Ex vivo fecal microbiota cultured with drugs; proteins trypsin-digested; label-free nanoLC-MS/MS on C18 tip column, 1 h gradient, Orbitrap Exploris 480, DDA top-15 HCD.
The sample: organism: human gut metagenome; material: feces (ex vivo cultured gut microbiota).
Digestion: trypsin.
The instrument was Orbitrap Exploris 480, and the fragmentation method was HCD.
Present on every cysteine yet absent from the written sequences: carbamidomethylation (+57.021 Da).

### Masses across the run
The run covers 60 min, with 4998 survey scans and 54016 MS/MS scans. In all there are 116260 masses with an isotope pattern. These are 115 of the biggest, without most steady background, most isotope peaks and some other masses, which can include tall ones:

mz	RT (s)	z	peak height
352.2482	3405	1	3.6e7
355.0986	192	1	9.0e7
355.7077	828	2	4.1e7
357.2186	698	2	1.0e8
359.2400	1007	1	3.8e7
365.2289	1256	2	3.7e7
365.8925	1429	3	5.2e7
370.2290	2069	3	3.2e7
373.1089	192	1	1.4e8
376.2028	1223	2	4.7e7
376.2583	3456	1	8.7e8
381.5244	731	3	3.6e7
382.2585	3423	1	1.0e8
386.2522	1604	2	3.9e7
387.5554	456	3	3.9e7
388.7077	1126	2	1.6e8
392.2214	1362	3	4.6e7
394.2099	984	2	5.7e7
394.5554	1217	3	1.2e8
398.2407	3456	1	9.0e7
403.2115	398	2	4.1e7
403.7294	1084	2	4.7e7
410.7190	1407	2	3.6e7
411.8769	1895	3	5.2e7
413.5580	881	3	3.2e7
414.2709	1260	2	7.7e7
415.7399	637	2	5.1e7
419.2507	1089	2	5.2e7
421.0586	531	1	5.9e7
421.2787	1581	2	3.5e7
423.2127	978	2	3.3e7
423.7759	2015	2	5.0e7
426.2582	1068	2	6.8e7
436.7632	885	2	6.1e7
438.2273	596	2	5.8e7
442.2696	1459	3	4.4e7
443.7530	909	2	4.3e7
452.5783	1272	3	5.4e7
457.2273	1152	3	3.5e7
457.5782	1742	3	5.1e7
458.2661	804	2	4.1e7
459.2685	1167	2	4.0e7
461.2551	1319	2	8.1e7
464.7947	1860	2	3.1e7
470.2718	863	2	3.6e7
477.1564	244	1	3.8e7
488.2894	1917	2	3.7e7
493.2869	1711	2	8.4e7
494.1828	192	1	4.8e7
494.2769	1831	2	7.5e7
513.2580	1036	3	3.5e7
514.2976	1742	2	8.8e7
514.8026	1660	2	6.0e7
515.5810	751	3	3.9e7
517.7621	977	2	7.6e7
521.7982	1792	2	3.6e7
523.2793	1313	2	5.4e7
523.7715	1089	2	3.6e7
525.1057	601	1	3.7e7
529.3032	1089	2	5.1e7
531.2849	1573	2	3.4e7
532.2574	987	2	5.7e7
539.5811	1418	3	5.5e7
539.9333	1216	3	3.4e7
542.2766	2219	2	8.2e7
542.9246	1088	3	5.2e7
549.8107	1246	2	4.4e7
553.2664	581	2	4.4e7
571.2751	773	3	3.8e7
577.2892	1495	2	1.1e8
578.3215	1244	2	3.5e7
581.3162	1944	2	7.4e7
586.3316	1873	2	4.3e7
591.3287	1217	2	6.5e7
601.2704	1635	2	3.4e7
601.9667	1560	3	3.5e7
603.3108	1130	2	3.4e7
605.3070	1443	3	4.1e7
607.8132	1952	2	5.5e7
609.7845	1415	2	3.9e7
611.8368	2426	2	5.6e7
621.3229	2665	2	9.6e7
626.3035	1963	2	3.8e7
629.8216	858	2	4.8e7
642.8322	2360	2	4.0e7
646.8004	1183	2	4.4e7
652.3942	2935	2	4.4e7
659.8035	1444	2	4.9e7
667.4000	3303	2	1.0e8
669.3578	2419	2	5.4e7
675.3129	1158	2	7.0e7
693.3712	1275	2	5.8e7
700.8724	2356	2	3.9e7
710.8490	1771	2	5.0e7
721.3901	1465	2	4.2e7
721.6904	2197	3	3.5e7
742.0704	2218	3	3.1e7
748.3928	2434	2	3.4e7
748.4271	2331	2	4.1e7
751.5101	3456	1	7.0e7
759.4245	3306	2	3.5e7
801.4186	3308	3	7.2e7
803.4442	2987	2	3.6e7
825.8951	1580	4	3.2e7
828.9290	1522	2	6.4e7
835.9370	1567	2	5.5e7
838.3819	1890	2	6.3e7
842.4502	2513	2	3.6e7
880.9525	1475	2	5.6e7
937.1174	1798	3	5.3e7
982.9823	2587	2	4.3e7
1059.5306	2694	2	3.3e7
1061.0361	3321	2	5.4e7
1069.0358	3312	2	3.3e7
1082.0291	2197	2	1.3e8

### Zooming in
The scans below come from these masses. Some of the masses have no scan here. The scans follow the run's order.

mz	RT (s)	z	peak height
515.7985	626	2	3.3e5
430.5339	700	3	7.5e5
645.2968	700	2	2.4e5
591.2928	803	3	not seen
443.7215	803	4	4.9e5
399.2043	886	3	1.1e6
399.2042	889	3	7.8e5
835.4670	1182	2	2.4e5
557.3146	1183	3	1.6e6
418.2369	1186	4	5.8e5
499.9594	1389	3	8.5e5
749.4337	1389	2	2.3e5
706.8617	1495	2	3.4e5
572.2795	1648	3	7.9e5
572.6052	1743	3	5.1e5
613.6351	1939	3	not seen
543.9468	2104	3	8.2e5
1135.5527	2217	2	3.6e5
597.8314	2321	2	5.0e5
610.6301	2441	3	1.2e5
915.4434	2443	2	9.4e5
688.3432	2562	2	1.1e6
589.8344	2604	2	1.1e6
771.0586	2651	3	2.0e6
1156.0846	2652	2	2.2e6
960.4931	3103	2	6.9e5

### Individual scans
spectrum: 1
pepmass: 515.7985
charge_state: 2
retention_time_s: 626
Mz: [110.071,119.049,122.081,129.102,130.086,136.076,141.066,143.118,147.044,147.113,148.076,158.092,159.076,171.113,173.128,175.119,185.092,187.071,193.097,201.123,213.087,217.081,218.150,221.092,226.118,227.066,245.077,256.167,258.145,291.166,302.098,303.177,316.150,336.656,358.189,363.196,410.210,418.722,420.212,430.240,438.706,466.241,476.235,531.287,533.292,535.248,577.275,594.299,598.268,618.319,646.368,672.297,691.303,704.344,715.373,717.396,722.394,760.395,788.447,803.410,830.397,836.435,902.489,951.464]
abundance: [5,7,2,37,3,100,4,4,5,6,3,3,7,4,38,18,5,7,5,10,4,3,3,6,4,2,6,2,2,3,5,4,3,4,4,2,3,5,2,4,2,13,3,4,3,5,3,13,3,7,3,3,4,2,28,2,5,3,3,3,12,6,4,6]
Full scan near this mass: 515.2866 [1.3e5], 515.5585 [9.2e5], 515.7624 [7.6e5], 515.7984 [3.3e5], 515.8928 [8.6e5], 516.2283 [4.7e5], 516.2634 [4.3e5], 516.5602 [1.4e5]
Candidate peptides:
#1 KNAAILEGSK (0.90)
Marked peaks: 129.102 is y1-H2O, 147.113 is y1, 902.489 is y9, 226.118 is b2-NH3, 291.166 is y3, 646.368 is y6, 130.086 is y1-NH3, 533.292 is y5, 788.447 is y8, 420.212 is y4, 258.145 is y5-H2O(2+)

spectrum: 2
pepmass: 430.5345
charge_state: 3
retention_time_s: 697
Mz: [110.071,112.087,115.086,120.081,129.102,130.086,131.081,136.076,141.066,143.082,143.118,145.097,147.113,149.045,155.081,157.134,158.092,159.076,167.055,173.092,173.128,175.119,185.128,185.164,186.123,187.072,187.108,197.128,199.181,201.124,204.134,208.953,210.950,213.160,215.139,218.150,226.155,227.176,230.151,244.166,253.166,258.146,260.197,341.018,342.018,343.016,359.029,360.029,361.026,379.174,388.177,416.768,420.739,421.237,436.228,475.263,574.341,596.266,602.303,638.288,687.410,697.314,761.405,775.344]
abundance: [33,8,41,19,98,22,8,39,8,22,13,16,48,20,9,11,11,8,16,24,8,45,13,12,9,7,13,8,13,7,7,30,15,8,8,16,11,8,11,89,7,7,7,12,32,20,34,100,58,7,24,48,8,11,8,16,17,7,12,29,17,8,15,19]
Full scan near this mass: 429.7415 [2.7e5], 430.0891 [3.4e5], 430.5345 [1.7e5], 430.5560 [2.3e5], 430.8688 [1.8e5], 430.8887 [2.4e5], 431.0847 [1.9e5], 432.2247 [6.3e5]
Candidate peptides:
#1 AAEGSVHSDNFR (0.90)
Marked peaks: 175.119 is y1, 115.086 is a2, 110.071 is imm(H), 638.288 is y5, 388.177 is y6(2+), 143.082 is b2, 775.344 is y6, 120.081 is imm(F), 158.092 is y1-NH3, 436.228 is y3, 112.087 is imm(R-NH3), 379.174 is y6-H2O(2+)

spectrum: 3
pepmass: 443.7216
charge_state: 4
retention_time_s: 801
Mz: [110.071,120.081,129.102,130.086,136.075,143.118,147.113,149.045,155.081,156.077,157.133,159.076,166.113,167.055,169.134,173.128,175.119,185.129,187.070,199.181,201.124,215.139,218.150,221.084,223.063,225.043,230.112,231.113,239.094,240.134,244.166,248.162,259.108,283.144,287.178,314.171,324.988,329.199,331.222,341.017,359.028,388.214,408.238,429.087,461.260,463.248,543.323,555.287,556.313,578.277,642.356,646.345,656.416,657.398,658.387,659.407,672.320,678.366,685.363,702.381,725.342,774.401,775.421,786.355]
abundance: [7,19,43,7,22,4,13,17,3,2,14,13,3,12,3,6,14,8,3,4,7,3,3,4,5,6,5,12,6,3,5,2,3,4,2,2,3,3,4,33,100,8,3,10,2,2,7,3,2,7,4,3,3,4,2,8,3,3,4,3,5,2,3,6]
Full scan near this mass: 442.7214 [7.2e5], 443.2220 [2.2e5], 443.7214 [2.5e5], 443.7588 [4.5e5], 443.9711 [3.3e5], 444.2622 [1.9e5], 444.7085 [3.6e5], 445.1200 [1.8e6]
Candidate peptides:
#1 EFDASLKEGGDKHNPK (0.60)
Marked peaks: 129.102 is y1-H2O, 120.081 is imm(F), 147.113 is y1, 110.071 is imm(H), 130.086 is y1-NH3, 244.166 is y2, 555.287 is y10(2+), 646.345 is y12-H2O(2+), 259.108 is b2-H2O

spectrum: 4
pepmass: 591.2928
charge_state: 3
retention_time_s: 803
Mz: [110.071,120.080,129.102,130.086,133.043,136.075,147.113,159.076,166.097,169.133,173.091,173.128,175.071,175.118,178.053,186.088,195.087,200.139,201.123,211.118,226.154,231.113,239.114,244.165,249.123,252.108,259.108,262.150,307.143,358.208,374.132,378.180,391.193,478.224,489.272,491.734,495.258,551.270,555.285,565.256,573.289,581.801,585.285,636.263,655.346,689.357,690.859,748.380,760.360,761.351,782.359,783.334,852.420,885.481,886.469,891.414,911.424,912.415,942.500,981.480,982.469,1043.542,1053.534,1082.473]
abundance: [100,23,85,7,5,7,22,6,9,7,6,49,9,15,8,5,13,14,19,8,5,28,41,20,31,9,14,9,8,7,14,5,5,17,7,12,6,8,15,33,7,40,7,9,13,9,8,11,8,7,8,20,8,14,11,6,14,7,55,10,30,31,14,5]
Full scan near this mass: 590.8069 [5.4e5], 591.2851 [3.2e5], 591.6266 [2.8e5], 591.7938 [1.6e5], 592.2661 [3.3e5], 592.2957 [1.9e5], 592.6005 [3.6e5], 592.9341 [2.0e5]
Candidate peptides:
#1 EFDASLKEGGDKHNPK (0.99)
Marked peaks: 110.071 is imm(H), 129.102 is y1-H2O, 249.123 is a2, 120.080 is imm(F), 147.113 is y1, 244.165 is y2, 555.285 is y10(2+), 259.108 is b2-H2O, 374.132 is b3-H2O, 655.346 is y12(2+), 748.380 is y14(2+), 981.480 is y9, 690.859 is y13(2+), 852.420 is y8, 130.086 is y1-NH3, 585.285 is prec-H2O(3+), 358.208 is y3, 495.258 is y4, 226.154 is y2-H2O
Probably co-isolated: TVAKFEEACK (2+, m/z 591.79): 201.123 is b2, 307.143 is y2, 378.180 is y3, 636.263 is y5, 783.334 is y6, 911.424 is y7, 982.469 is y8

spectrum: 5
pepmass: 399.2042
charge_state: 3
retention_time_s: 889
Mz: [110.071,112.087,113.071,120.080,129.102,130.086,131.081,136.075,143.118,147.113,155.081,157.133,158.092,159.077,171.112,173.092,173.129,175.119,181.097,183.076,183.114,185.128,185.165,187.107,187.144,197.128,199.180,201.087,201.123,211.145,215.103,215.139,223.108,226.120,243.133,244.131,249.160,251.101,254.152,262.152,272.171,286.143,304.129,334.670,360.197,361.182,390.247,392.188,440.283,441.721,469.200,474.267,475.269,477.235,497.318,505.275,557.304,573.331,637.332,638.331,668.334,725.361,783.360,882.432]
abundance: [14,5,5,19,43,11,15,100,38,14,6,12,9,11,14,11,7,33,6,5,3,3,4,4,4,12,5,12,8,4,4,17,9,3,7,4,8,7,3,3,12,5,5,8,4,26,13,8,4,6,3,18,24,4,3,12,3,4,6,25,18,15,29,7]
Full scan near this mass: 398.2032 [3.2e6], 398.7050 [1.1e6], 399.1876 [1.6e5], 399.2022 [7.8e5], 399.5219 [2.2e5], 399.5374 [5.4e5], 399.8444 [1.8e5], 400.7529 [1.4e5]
Candidate peptides:
#1 IEAVDYDKSR (0.99)
Marked peaks: 136.075 is imm(Y), 175.119 is y1, 783.360 is y6, 668.334 is y5, 215.139 is a2, 390.247 is y3, 505.275 is y4, 158.092 is y1-NH3, 392.188 is y6(2+), 334.670 is y5(2+), 882.432 is y7, 243.133 is b2, 441.721 is y7(2+), 112.087 is imm(R-NH3), 477.235 is y8(2+), 244.131 is y4-H2O(2+), 262.152 is y2

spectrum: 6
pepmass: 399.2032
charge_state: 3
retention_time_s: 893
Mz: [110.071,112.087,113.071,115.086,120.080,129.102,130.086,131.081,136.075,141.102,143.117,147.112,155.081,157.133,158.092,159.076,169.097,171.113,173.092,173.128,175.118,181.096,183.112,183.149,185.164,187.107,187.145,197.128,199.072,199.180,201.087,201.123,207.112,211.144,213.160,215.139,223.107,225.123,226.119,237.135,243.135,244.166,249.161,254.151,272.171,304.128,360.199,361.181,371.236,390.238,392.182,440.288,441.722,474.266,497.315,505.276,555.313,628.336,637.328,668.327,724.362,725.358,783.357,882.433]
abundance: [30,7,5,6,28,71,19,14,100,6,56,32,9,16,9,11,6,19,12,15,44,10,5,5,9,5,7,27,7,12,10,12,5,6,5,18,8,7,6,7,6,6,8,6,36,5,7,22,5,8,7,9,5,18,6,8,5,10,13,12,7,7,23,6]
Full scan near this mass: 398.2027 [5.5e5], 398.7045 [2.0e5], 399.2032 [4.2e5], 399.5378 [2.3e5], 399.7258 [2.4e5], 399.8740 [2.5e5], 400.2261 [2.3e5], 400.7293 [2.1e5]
Same precursor as scan 5 and at about the same time. Recurring here: scan 5's b2, y1, y4, y5, y6, y6(2+), y7 and y7(2+).
Candidate peptides:
#1 IEAVDYDKSR (0.99)
Marked peaks: 136.075 is imm(Y), 175.118 is y1, 783.357 is y6, 215.139 is a2, 668.327 is y5, 158.092 is y1-NH3, 505.276 is y4, 225.123 is b2-H2O, 392.182 is y6(2+), 112.087 is imm(R-NH3), 882.433 is y7, 243.135 is b2, 441.722 is y7(2+)

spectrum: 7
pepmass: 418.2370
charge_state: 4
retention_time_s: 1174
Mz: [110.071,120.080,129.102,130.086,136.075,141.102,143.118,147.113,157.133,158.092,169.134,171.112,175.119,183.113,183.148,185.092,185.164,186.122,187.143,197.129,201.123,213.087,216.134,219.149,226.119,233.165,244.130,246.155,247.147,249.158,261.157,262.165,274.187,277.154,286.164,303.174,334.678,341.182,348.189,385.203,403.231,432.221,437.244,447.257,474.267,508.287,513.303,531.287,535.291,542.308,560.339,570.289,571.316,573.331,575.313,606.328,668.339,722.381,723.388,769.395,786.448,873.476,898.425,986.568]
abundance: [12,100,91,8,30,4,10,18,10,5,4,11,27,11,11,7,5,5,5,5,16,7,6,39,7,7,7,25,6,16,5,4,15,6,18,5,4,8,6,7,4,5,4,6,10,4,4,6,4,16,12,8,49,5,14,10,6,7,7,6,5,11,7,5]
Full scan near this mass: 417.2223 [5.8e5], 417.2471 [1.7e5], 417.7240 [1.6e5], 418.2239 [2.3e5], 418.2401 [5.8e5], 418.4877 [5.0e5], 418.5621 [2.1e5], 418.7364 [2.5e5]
Candidate peptides:
#1 VFPDKPISSKPAEVR (0.99)
Marked peaks: 120.080 is imm(F), 571.316 is y5, 219.149 is a2, 175.119 is y1, 286.164 is y5(2+), 201.123 is internal IS, 542.308 is y10(2+), 274.187 is y2, 873.476 is y8, 183.113 is internal IS-H2O, 474.267 is y4, 341.182 is internal PDK, 570.289 is b5-NH3, 185.092 is internal PD-CO, 213.087 is internal PD, 244.130 is internal DK, 277.154 is y5-H2O(2+), 247.147 is b2, 216.134 is internal SK, 786.448 is y7, 158.092 is y1-NH3, 986.568 is y9, 437.244 is y8(2+), 513.303 is internal PISSK, 403.231 is y3

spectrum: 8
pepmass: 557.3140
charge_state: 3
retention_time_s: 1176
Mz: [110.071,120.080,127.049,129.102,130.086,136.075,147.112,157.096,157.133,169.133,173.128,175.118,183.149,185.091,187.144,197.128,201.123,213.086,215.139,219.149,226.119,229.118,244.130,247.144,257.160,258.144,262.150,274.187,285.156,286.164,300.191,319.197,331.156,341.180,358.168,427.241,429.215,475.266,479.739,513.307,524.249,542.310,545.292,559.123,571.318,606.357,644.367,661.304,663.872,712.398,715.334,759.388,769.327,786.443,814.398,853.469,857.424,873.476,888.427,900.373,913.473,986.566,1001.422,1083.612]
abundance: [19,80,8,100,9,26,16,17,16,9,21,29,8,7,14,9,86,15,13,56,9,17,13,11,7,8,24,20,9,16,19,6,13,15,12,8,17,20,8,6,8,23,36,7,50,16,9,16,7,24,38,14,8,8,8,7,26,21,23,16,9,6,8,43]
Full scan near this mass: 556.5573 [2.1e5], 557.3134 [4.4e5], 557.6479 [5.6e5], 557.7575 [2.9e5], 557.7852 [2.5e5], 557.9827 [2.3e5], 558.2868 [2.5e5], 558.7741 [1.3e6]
The same neutral mass as scan 7, at another charge and at about the same time. Shared peaks include that scan's y1, y2, y5, y5(2+), y7, y8, y9 and y10(2+).
Candidate peptides:
#1 VFPDKPISSKPAEVR (0.99)
Marked peaks: 120.080 is imm(F), 219.149 is a2, 571.318 is y5, 1083.612 is y10, 175.118 is y1, 712.398 is y13(2+), 542.310 is y10(2+), 873.476 is y8, 274.187 is y2, 475.266 is y13(3+), 606.357 is y11(2+), 286.164 is y5(2+), 341.180 is internal PDK, 247.144 is b2, 285.156 is b5-H2O(2+), 786.443 is y7, 663.872 is y12(2+), 257.160 is y2-NH3, 986.566 is y9

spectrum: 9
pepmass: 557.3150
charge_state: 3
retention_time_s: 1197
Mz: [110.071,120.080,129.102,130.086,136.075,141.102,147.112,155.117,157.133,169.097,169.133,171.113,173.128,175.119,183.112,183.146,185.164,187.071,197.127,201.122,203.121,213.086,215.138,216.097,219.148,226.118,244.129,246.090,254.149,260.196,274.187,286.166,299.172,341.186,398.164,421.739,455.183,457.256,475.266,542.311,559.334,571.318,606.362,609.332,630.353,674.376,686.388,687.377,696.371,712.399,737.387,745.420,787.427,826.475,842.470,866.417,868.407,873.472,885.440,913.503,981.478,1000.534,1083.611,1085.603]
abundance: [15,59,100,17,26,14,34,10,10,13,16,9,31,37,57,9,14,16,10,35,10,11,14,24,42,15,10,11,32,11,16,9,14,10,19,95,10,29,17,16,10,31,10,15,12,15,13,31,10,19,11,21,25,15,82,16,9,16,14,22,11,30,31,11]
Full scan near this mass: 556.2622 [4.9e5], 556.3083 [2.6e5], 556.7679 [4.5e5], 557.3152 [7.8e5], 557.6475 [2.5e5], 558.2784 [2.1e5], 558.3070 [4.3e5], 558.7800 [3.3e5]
Same precursor as scan 8 and at about the same time. The peaks in common include that scan's y5, y5(2+), y8, y10, y10(2+), y11(2+), y13(2+) and y13(3+).
Candidate peptides:
#1 VFPDKPISSKPAEVR (0.99)
Marked peaks: 120.080 is imm(F), 219.148 is a2, 175.119 is y1, 571.318 is y5, 1083.611 is y10, 712.399 is y13(2+), 475.266 is y13(3+), 542.311 is y10(2+), 873.472 is y8, 274.187 is y2, 606.362 is y11(2+), 286.166 is y5(2+)

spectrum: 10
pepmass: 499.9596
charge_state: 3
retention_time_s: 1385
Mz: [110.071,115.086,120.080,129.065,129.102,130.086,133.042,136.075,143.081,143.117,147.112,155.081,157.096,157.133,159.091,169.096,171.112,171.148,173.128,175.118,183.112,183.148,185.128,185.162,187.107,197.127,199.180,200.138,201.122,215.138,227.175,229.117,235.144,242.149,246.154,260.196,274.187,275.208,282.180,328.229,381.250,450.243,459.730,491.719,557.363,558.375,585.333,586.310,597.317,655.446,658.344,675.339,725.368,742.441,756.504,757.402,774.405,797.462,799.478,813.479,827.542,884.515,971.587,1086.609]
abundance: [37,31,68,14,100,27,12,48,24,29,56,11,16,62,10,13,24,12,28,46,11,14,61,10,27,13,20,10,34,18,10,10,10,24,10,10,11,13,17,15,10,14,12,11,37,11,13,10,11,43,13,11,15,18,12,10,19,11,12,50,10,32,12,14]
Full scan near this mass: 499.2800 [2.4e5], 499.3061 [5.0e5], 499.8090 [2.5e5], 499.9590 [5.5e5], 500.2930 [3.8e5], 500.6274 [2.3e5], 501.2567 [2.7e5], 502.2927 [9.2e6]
Candidate peptides:
#1 VGLAADGSATPALVKK (0.99)
Marked peaks: 129.102 is a2, 147.112 is y1, 655.446 is y6, 130.086 is y1-NH3, 242.149 is internal GLA, 282.180 is internal PAL, 157.096 is b2, 328.229 is y6(2+), 1086.609 is y11, 275.208 is y2, 971.587 is y10, 756.504 is y7, 827.542 is y8, 381.250 is internal PALV

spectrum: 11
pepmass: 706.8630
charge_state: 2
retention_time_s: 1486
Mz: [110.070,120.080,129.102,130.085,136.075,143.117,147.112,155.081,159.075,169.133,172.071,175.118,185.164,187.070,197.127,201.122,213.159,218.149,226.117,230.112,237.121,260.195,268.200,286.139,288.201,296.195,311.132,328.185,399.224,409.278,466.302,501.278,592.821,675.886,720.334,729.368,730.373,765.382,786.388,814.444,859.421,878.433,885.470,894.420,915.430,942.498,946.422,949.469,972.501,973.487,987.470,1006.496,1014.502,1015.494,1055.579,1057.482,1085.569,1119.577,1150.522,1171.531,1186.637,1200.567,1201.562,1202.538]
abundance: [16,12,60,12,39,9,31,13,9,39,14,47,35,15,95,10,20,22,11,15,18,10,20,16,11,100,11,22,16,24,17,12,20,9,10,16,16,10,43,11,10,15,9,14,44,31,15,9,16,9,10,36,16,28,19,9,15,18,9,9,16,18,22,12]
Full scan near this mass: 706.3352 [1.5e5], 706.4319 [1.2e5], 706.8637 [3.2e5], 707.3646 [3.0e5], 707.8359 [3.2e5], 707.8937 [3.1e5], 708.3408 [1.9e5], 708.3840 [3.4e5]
Candidate peptides:
#1 LVDAVEGPMPQTR (0.99)
Marked peaks: 175.118 is y1, 915.430 is y8, 786.388 is y7, 185.164 is a2, 328.185 is b3, 1201.562 is y11 13C, 213.159 is b2, 1200.567 is y11, 286.139 is internal VDA, 1014.502 is y9, 399.224 is b4, 729.368 is y6, 501.278 is y4

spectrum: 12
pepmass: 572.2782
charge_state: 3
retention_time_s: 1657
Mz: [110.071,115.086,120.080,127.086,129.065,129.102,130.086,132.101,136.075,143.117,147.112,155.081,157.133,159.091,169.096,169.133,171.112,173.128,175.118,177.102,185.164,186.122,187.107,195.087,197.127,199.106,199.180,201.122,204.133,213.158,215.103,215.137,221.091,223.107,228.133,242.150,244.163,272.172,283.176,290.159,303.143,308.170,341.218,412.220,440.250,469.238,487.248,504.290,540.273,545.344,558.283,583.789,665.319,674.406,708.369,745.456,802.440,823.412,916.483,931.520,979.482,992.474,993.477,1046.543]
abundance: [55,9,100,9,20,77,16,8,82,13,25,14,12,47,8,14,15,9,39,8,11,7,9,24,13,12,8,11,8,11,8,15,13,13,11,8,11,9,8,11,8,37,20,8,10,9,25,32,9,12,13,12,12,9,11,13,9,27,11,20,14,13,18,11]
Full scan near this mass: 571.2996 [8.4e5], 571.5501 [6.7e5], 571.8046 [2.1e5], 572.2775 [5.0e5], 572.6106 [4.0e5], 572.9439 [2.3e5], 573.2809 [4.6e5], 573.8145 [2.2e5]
Candidate peptides:
#1 AGAWYSYNGDKIGQGK (0.99)
Marked peaks: 136.075 is imm(Y), 129.102 is y1-H2O, 159.091 is imm(W), 147.112 is y1, 129.065 is b2, 130.086 is y1-NH3, 665.319 is y12(2+), 583.789 is y11(2+), 916.483 is y9, 187.107 is y2-NH3, 802.440 is y8, 540.273 is y10(2+), 204.133 is y2, 186.122 is y2-H2O
Probably co-isolated: HGIPVIGFGPGKEPEAHAPNEK (4+, m/z 571.05): 195.087 is b2, 308.170 is b3, 487.248 is y4, 504.290 is b5, 558.283 is y5, 992.474 is y9

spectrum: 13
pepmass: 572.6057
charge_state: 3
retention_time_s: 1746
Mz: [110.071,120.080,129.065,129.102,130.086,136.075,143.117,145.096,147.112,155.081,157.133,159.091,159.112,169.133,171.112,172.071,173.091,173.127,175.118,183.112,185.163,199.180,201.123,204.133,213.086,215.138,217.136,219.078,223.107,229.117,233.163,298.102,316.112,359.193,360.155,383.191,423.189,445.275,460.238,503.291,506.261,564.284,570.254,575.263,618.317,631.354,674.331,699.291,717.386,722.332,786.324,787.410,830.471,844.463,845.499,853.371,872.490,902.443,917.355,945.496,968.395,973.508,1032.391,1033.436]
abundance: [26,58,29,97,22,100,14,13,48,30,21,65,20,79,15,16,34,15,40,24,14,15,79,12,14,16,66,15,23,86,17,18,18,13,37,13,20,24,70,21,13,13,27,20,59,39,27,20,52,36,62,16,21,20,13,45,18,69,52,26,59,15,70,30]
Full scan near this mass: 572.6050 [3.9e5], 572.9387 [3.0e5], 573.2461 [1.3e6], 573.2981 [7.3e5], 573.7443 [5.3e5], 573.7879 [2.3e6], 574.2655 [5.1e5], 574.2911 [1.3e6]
Candidate peptides: unidentified

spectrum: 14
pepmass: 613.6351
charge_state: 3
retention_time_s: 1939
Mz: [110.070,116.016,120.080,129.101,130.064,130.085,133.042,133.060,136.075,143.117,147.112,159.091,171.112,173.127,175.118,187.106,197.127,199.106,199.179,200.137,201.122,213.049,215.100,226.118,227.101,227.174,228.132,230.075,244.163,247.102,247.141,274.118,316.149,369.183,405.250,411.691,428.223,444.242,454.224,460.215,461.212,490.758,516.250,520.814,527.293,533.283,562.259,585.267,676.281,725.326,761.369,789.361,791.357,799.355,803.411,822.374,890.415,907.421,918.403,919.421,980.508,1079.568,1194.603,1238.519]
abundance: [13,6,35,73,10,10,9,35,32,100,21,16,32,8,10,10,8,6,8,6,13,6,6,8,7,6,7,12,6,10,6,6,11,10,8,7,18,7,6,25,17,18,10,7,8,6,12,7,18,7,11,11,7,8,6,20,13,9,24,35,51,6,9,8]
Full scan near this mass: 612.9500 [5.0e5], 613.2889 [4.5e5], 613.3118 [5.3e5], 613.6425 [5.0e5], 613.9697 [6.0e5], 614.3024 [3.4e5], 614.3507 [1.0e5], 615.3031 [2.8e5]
Candidate peptides:
#1 KLYSWNDESDKLINN (0.99)
Marked peaks: 133.060 is y1, 136.075 is imm(Y), 159.091 is imm(W), 890.415 is b7-NH3, 230.075 is y2-NH3, 562.259 is b9(2+), 247.102 is y2, 907.421 is b7, 1238.519 is b10, 405.250 is b3, 799.355 is y13(2+), 454.224 is b7(2+), 803.411 is y7

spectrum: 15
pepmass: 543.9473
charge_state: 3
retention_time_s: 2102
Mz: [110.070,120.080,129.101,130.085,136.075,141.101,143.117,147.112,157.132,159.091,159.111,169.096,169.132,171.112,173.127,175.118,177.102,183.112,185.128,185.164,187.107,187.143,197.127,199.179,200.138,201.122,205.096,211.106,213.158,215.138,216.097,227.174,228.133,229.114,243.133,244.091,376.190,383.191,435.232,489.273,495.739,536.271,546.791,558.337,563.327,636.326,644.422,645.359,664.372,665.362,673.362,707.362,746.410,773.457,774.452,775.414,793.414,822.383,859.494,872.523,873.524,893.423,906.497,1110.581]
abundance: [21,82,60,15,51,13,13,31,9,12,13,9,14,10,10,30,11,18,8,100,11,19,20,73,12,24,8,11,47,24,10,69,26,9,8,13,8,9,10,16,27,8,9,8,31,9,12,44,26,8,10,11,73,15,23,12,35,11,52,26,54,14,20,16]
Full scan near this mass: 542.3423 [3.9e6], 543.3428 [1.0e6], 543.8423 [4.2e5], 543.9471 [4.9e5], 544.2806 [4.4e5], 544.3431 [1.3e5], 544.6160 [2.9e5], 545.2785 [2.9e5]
Candidate peptides:
#1 LNEYGFLETPYRK (0.99)
Marked peaks: 120.080 is imm(F), 129.101 is y1-H2O, 136.075 is imm(Y), 793.414 is y6, 147.112 is y1, 563.327 is y4, 664.372 is y5, 228.133 is b2, 906.497 is y7, 1110.581 is y9, 130.085 is y1-NH3, 200.138 is a2, 211.106 is b2-NH3, 546.791 is y9-H2O(2+)

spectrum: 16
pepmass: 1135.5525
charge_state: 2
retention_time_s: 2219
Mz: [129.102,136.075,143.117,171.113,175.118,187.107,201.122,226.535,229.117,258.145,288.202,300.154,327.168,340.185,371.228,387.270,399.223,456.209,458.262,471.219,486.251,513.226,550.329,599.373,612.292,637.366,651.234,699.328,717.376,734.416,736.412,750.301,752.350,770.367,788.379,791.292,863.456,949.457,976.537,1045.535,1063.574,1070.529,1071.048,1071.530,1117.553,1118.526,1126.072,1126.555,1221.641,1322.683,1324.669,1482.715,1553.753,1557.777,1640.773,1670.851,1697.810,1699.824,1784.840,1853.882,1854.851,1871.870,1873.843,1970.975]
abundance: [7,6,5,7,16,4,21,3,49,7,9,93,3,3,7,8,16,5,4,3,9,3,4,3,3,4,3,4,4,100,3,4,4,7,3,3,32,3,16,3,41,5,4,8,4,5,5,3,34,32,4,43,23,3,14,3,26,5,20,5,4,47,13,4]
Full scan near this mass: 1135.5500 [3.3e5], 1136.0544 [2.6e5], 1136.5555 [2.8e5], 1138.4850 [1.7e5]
Candidate peptides:
#1 DIAVSSGSACTSASLEPSYVLR (0.50)
#2 DLAVSSGSACTSASLEPSYVLR (0.50)
Marked peaks (top candidate): 734.416 is y6, 300.154 is b3, 229.117 is b2, 1871.870 is y18, 1482.715 is y13, 1063.574 is y9, 1221.641 is y11, 863.456 is y7, 1322.683 is y12, 1697.810 is y16, 1553.753 is y14, 201.122 is a2, 1784.840 is y17, 976.537 is y8, 399.223 is b4, 175.118 is y1, 1640.773 is y15, 486.251 is b5, 288.202 is y2, 387.270 is y3, 371.228 is a4, 770.367 is b9-H2O, 258.145 is internal AVS, 171.113 is internal AV, 136.075 is imm(Y), 143.117 is internal AV-CO, 458.262 is a5, 187.107 is internal VS, 1854.851 is y18-NH3, 699.328 is b8-H2O, 550.329 is y4, 637.366 is y5, 612.292 is b7-H2O, 788.379 is b9, 340.185 is internal LEP

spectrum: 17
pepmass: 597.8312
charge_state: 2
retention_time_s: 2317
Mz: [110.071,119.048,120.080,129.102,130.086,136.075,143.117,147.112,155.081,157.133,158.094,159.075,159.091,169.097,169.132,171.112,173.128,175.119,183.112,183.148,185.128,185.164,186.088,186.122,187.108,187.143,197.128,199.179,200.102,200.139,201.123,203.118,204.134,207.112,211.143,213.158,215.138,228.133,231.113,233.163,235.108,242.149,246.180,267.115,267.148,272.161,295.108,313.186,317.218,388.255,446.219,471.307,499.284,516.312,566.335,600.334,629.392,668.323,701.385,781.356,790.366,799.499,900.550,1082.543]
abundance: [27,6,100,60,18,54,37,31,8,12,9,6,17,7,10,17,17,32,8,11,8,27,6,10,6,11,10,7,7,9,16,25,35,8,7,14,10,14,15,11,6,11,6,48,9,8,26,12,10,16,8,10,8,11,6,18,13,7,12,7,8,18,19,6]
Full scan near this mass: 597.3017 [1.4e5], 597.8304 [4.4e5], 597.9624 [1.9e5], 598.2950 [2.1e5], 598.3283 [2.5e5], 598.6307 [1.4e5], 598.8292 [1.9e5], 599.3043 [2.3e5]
Candidate peptides:
#1 M[Oxidation]FTGIIQAIGK (0.99)
Marked peaks: 120.080 is imm(F), 129.102 is y1-H2O, 267.115 is a2, 204.134 is y2, 147.112 is y1, 295.108 is b2, 900.550 is y9, 130.086 is y1-NH3, 799.499 is y8, 388.255 is y4, 231.113 is b2-CH4SO, 629.392 is y6, 313.186 is internal IQA, 242.149 is internal AIG, 516.312 is y5, 317.218 is y3, 186.122 is y2-H2O, 499.284 is y5-NH3, 272.161 is internal TGI, 187.108 is y2-NH3

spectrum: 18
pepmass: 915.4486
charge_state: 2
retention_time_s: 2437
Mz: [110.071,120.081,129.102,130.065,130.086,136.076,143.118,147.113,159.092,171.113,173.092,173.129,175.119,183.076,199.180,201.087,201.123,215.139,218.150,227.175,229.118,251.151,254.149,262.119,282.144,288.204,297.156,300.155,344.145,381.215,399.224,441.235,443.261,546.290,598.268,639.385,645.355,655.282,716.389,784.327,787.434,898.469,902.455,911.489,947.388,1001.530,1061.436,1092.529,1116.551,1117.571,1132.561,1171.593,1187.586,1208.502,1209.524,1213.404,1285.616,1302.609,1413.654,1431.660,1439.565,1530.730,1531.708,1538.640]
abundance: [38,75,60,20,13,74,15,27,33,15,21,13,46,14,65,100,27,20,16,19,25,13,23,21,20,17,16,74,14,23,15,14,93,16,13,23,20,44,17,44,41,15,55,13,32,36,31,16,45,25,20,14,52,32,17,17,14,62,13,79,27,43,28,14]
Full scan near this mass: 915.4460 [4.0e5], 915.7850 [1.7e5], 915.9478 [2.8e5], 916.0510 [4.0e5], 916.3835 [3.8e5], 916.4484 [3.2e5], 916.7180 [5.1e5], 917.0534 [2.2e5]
Candidate peptides:
#1 EAVVEDADVDAAVEELR (0.90)
Marked peaks: 201.087 is b2, 1431.660 is y13, 300.155 is b3, 1302.609 is y12, 902.455 is y8, 1187.586 is y11, 175.119 is y1, 1116.551 is y10, 1530.730 is y14, 787.434 is y7, 1001.530 is y9, 201.123 is internal VE-CO, 229.118 is internal VE, 381.215 is b4-H2O, 173.092 is a2, 282.144 is b3-H2O, 645.355 is y5, 716.389 is y6, 288.204 is y2, 546.290 is y4, 399.224 is b4, 143.118 is internal AV-CO, 171.113 is internal AV, 183.076 is b2-H2O, 344.145 is internal VED, 1413.654 is b14
Probably co-isolated: LIGDDEHGWDDEGVFNYEGGCYAK (3+, m/z 916.05): 147.113 is y1, 218.150 is y2, 227.175 is b2, 598.268 is y5, 655.282 is y6, 784.327 is y7, 947.388 is y8, 1061.436 is y9, 1208.502 is y10, 1439.565 is b13, 1538.640 is b14

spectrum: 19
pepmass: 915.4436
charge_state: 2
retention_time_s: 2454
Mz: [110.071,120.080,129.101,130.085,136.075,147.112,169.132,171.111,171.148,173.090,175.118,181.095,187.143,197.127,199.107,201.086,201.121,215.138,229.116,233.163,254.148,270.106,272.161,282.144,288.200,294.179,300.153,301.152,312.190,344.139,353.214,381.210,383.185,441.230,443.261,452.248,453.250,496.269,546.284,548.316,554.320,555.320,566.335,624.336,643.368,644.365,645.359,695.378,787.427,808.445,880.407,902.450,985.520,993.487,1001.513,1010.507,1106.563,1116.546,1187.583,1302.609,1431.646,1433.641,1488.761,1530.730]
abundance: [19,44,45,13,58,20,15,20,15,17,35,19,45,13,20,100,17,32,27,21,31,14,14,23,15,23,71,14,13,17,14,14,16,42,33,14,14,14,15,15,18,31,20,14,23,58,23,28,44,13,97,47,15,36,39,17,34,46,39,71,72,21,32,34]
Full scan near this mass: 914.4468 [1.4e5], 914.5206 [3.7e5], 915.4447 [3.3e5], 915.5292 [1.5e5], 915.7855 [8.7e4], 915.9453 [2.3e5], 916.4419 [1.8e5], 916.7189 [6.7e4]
Same precursor as scan 18 and at about the same time. Shared peaks include that scan's y7, y8, y9, y10, y11, y12, y13 and y14.
Candidate peptides:
#1 EAVVEDADVDAAVEELR (0.99)
Marked peaks: 201.086 is b2, 1431.646 is y13, 300.153 is b3, 1302.609 is y12, 902.450 is y8, 1116.546 is y10, 787.427 is y7, 1187.583 is y11, 1001.513 is y9, 175.118 is y1, 1530.730 is y14, 282.144 is b3-H2O, 645.359 is y5, 173.090 is a2, 288.200 is y2, 546.284 is y4, 272.161 is a3, 381.210 is b4-H2O

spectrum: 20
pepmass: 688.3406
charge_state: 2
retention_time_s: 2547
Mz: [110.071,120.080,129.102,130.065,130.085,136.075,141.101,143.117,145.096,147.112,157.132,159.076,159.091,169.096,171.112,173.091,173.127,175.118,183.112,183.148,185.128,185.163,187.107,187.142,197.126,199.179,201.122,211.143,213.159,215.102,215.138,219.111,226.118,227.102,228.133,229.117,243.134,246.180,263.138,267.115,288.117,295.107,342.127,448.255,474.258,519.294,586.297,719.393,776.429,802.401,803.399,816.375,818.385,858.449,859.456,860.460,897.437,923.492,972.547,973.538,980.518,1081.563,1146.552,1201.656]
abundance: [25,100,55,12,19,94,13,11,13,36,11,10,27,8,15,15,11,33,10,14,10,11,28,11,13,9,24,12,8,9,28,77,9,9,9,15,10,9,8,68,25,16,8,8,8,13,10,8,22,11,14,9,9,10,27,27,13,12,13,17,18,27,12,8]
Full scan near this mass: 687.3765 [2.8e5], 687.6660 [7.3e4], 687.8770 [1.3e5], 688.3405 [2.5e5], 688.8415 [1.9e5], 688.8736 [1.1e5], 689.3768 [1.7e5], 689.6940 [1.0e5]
Candidate peptides:
#1 YMTGFGTVAAMVK (0.99)
Marked peaks: 120.080 is imm(F), 136.075 is imm(Y), 267.115 is a2, 129.102 is y1-H2O, 147.112 is y1, 1081.563 is y11, 776.429 is y8, 130.085 is y1-NH3, 980.518 is y10, 295.107 is b2, 519.294 is y5, 923.492 is y9, 246.180 is y2, 448.255 is y4

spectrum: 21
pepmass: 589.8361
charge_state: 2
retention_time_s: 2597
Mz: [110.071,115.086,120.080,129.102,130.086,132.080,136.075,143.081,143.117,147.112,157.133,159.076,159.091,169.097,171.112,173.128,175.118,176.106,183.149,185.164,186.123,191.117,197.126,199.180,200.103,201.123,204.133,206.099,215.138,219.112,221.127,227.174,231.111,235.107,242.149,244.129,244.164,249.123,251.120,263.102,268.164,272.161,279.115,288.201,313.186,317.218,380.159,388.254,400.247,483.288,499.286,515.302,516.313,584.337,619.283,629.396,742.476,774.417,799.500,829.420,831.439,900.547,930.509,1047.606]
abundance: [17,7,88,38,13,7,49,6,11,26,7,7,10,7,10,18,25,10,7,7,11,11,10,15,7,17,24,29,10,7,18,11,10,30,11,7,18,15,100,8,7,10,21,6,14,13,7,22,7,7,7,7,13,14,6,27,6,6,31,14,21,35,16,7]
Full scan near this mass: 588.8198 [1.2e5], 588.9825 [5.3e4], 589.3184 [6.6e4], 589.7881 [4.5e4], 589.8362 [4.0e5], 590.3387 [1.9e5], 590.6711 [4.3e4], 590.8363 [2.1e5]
Compared with scan 17, the neutral mass is about 15.99 Da lighter. The peaks in common include that scan's y1, y2, y3, y4, y5, y6, y8 and y9. Moved by the same mass: that scan's b2 to 279.115.
Candidate peptides:
#1 MFTGIIQAIGK (0.99)
Marked peaks: 251.120 is a2, 120.080 is imm(F), 129.102 is y1-H2O, 900.547 is y9, 799.500 is y8, 629.396 is y6, 147.112 is y1, 204.133 is y2, 388.254 is y4, 279.115 is b2, 221.127 is internal FT-CO, 199.180 is internal II-CO, 249.123 is internal FT, 313.186 is internal IQA, 130.086 is y1-NH3, 516.313 is y5, 317.218 is y3, 242.149 is internal IQ, 227.174 is internal II, 143.117 is internal GI-CO, 186.123 is y2-H2O, 171.112 is internal GI, 272.161 is internal TGI, 231.111 is internal FT-H2O, 499.286 is y5-NH3, 515.302 is y10-H2O(2+), 159.076 is internal TG, 200.103 is internal QA, 1047.606 is y10, 380.159 is b3, 742.476 is y7

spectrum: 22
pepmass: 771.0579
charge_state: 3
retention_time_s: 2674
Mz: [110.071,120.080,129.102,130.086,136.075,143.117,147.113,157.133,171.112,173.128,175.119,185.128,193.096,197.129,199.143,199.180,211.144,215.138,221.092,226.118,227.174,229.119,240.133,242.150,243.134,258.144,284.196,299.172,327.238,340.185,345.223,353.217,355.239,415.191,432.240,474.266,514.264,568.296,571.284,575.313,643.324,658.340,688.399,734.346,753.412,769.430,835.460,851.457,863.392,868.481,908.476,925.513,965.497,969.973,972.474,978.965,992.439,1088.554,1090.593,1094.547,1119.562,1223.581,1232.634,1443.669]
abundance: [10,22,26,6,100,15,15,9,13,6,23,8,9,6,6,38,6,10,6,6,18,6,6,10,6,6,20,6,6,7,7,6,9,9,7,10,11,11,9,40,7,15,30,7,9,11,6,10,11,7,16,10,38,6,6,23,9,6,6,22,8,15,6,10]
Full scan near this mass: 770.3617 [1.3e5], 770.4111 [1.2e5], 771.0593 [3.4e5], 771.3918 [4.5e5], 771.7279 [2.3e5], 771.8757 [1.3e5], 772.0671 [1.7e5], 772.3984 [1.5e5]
Candidate peptides:
#1 LIGAPPGYVGYEEGGYLTEAVR (0.99)
Marked peaks: 136.075 is imm(Y), 575.313 is y5, 199.180 is a2, 965.497 is y9, 688.399 is y6, 175.119 is y1, 978.965 is y18(2+), 1094.547 is y10, 284.196 is b3, 227.174 is b2, 908.476 is y8, 1223.581 is y11, 143.117 is internal IG-CO, 171.112 is internal IG, 769.430 is b8, 514.264 is internal PPGYV, 1443.669 is y13, 474.266 is y4, 215.138 is internal LT, 242.150 is internal IGA, 851.457 is y7, 925.513 is b10, 355.239 is b4, 571.284 is internal PPGYVG, 193.096 is internal GY-CO, 345.223 is y3, 868.481 is b9, 221.092 is internal GY, 327.238 is a4, 197.129 is internal LT-H2O, 969.973 is y18-H2O(2+), 226.118 is internal GAP

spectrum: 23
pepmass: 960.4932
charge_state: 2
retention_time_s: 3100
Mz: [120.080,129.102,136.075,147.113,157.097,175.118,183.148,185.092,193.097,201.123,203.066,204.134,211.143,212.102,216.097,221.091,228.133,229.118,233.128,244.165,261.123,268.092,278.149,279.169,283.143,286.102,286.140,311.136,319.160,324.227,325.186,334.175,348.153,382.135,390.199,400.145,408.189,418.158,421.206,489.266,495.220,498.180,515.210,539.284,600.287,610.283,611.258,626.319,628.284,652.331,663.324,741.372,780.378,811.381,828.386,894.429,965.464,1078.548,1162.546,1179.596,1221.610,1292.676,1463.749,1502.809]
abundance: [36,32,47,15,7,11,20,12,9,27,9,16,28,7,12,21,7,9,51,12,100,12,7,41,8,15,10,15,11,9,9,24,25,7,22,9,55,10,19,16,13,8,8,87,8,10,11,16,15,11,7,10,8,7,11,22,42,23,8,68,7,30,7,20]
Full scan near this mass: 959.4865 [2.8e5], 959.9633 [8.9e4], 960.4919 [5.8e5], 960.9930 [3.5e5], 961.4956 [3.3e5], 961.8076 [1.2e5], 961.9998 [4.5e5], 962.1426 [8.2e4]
Candidate peptides:
#1 DSTNPLITIANQYVADGK (0.99)
Marked peaks: 1179.596 is y11, 136.075 is imm(Y), 965.464 is y9, 129.102 is y1-H2O, 1292.676 is y12, 334.175 is internal YVA, 1078.548 is y10, 390.199 is y4, 894.429 is y8, 1502.809 is y14, 489.266 is y5, 204.134 is y2, 286.102 is b3-H2O, 147.113 is y1, 628.284 is b6, 611.258 is b6-NH3, 652.331 is y6, 319.160 is y3, 418.158 is b4, 741.372 is b7, 286.140 is internal VAD, 610.283 is b6-H2O, 400.145 is b4-H2O, 324.227 is internal PLI, 325.186 is internal NPL, 203.066 is b2, 515.210 is b5, 780.378 is y7, 498.180 is b5-NH3

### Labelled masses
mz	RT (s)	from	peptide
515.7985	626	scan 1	KNAAILEGSK
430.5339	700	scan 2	AAEGSVHSDNFR
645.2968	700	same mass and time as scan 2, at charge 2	AAEGSVHSDNFR
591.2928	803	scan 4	EFDASLKEGGDKHNPK
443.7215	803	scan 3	EFDASLKEGGDKHNPK (uncertain)
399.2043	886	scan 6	IEAVDYDKSR
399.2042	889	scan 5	IEAVDYDKSR
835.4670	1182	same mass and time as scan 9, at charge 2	VFPDKPISSKPAEVR
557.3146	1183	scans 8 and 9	VFPDKPISSKPAEVR
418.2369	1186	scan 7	VFPDKPISSKPAEVR
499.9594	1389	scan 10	VGLAADGSATPALVKK
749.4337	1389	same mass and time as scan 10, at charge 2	VGLAADGSATPALVKK
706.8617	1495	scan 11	LVDAVEGPMPQTR
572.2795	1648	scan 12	AGAWYSYNGDKIGQGK
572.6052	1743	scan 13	unknown
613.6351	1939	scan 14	KLYSWNDESDKLINN
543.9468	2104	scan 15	LNEYGFLETPYRK
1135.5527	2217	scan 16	DIAVSSGSACTSASLEPSYVLR (I or L uncertain)
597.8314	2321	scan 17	M[Oxidation]FTGIIQAIGK
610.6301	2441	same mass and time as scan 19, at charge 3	EAVVEDADVDAAVEELR
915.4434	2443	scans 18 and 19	EAVVEDADVDAAVEELR
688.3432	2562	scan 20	YMTGFGTVAAMVK
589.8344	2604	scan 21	MFTGIIQAIGK
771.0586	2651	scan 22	LIGAPPGYVGYEEGGYLTEAVR
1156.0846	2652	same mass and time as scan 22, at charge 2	LIGAPPGYVGYEEGGYLTEAVR
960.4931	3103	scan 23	DSTNPLITIANQYVADGK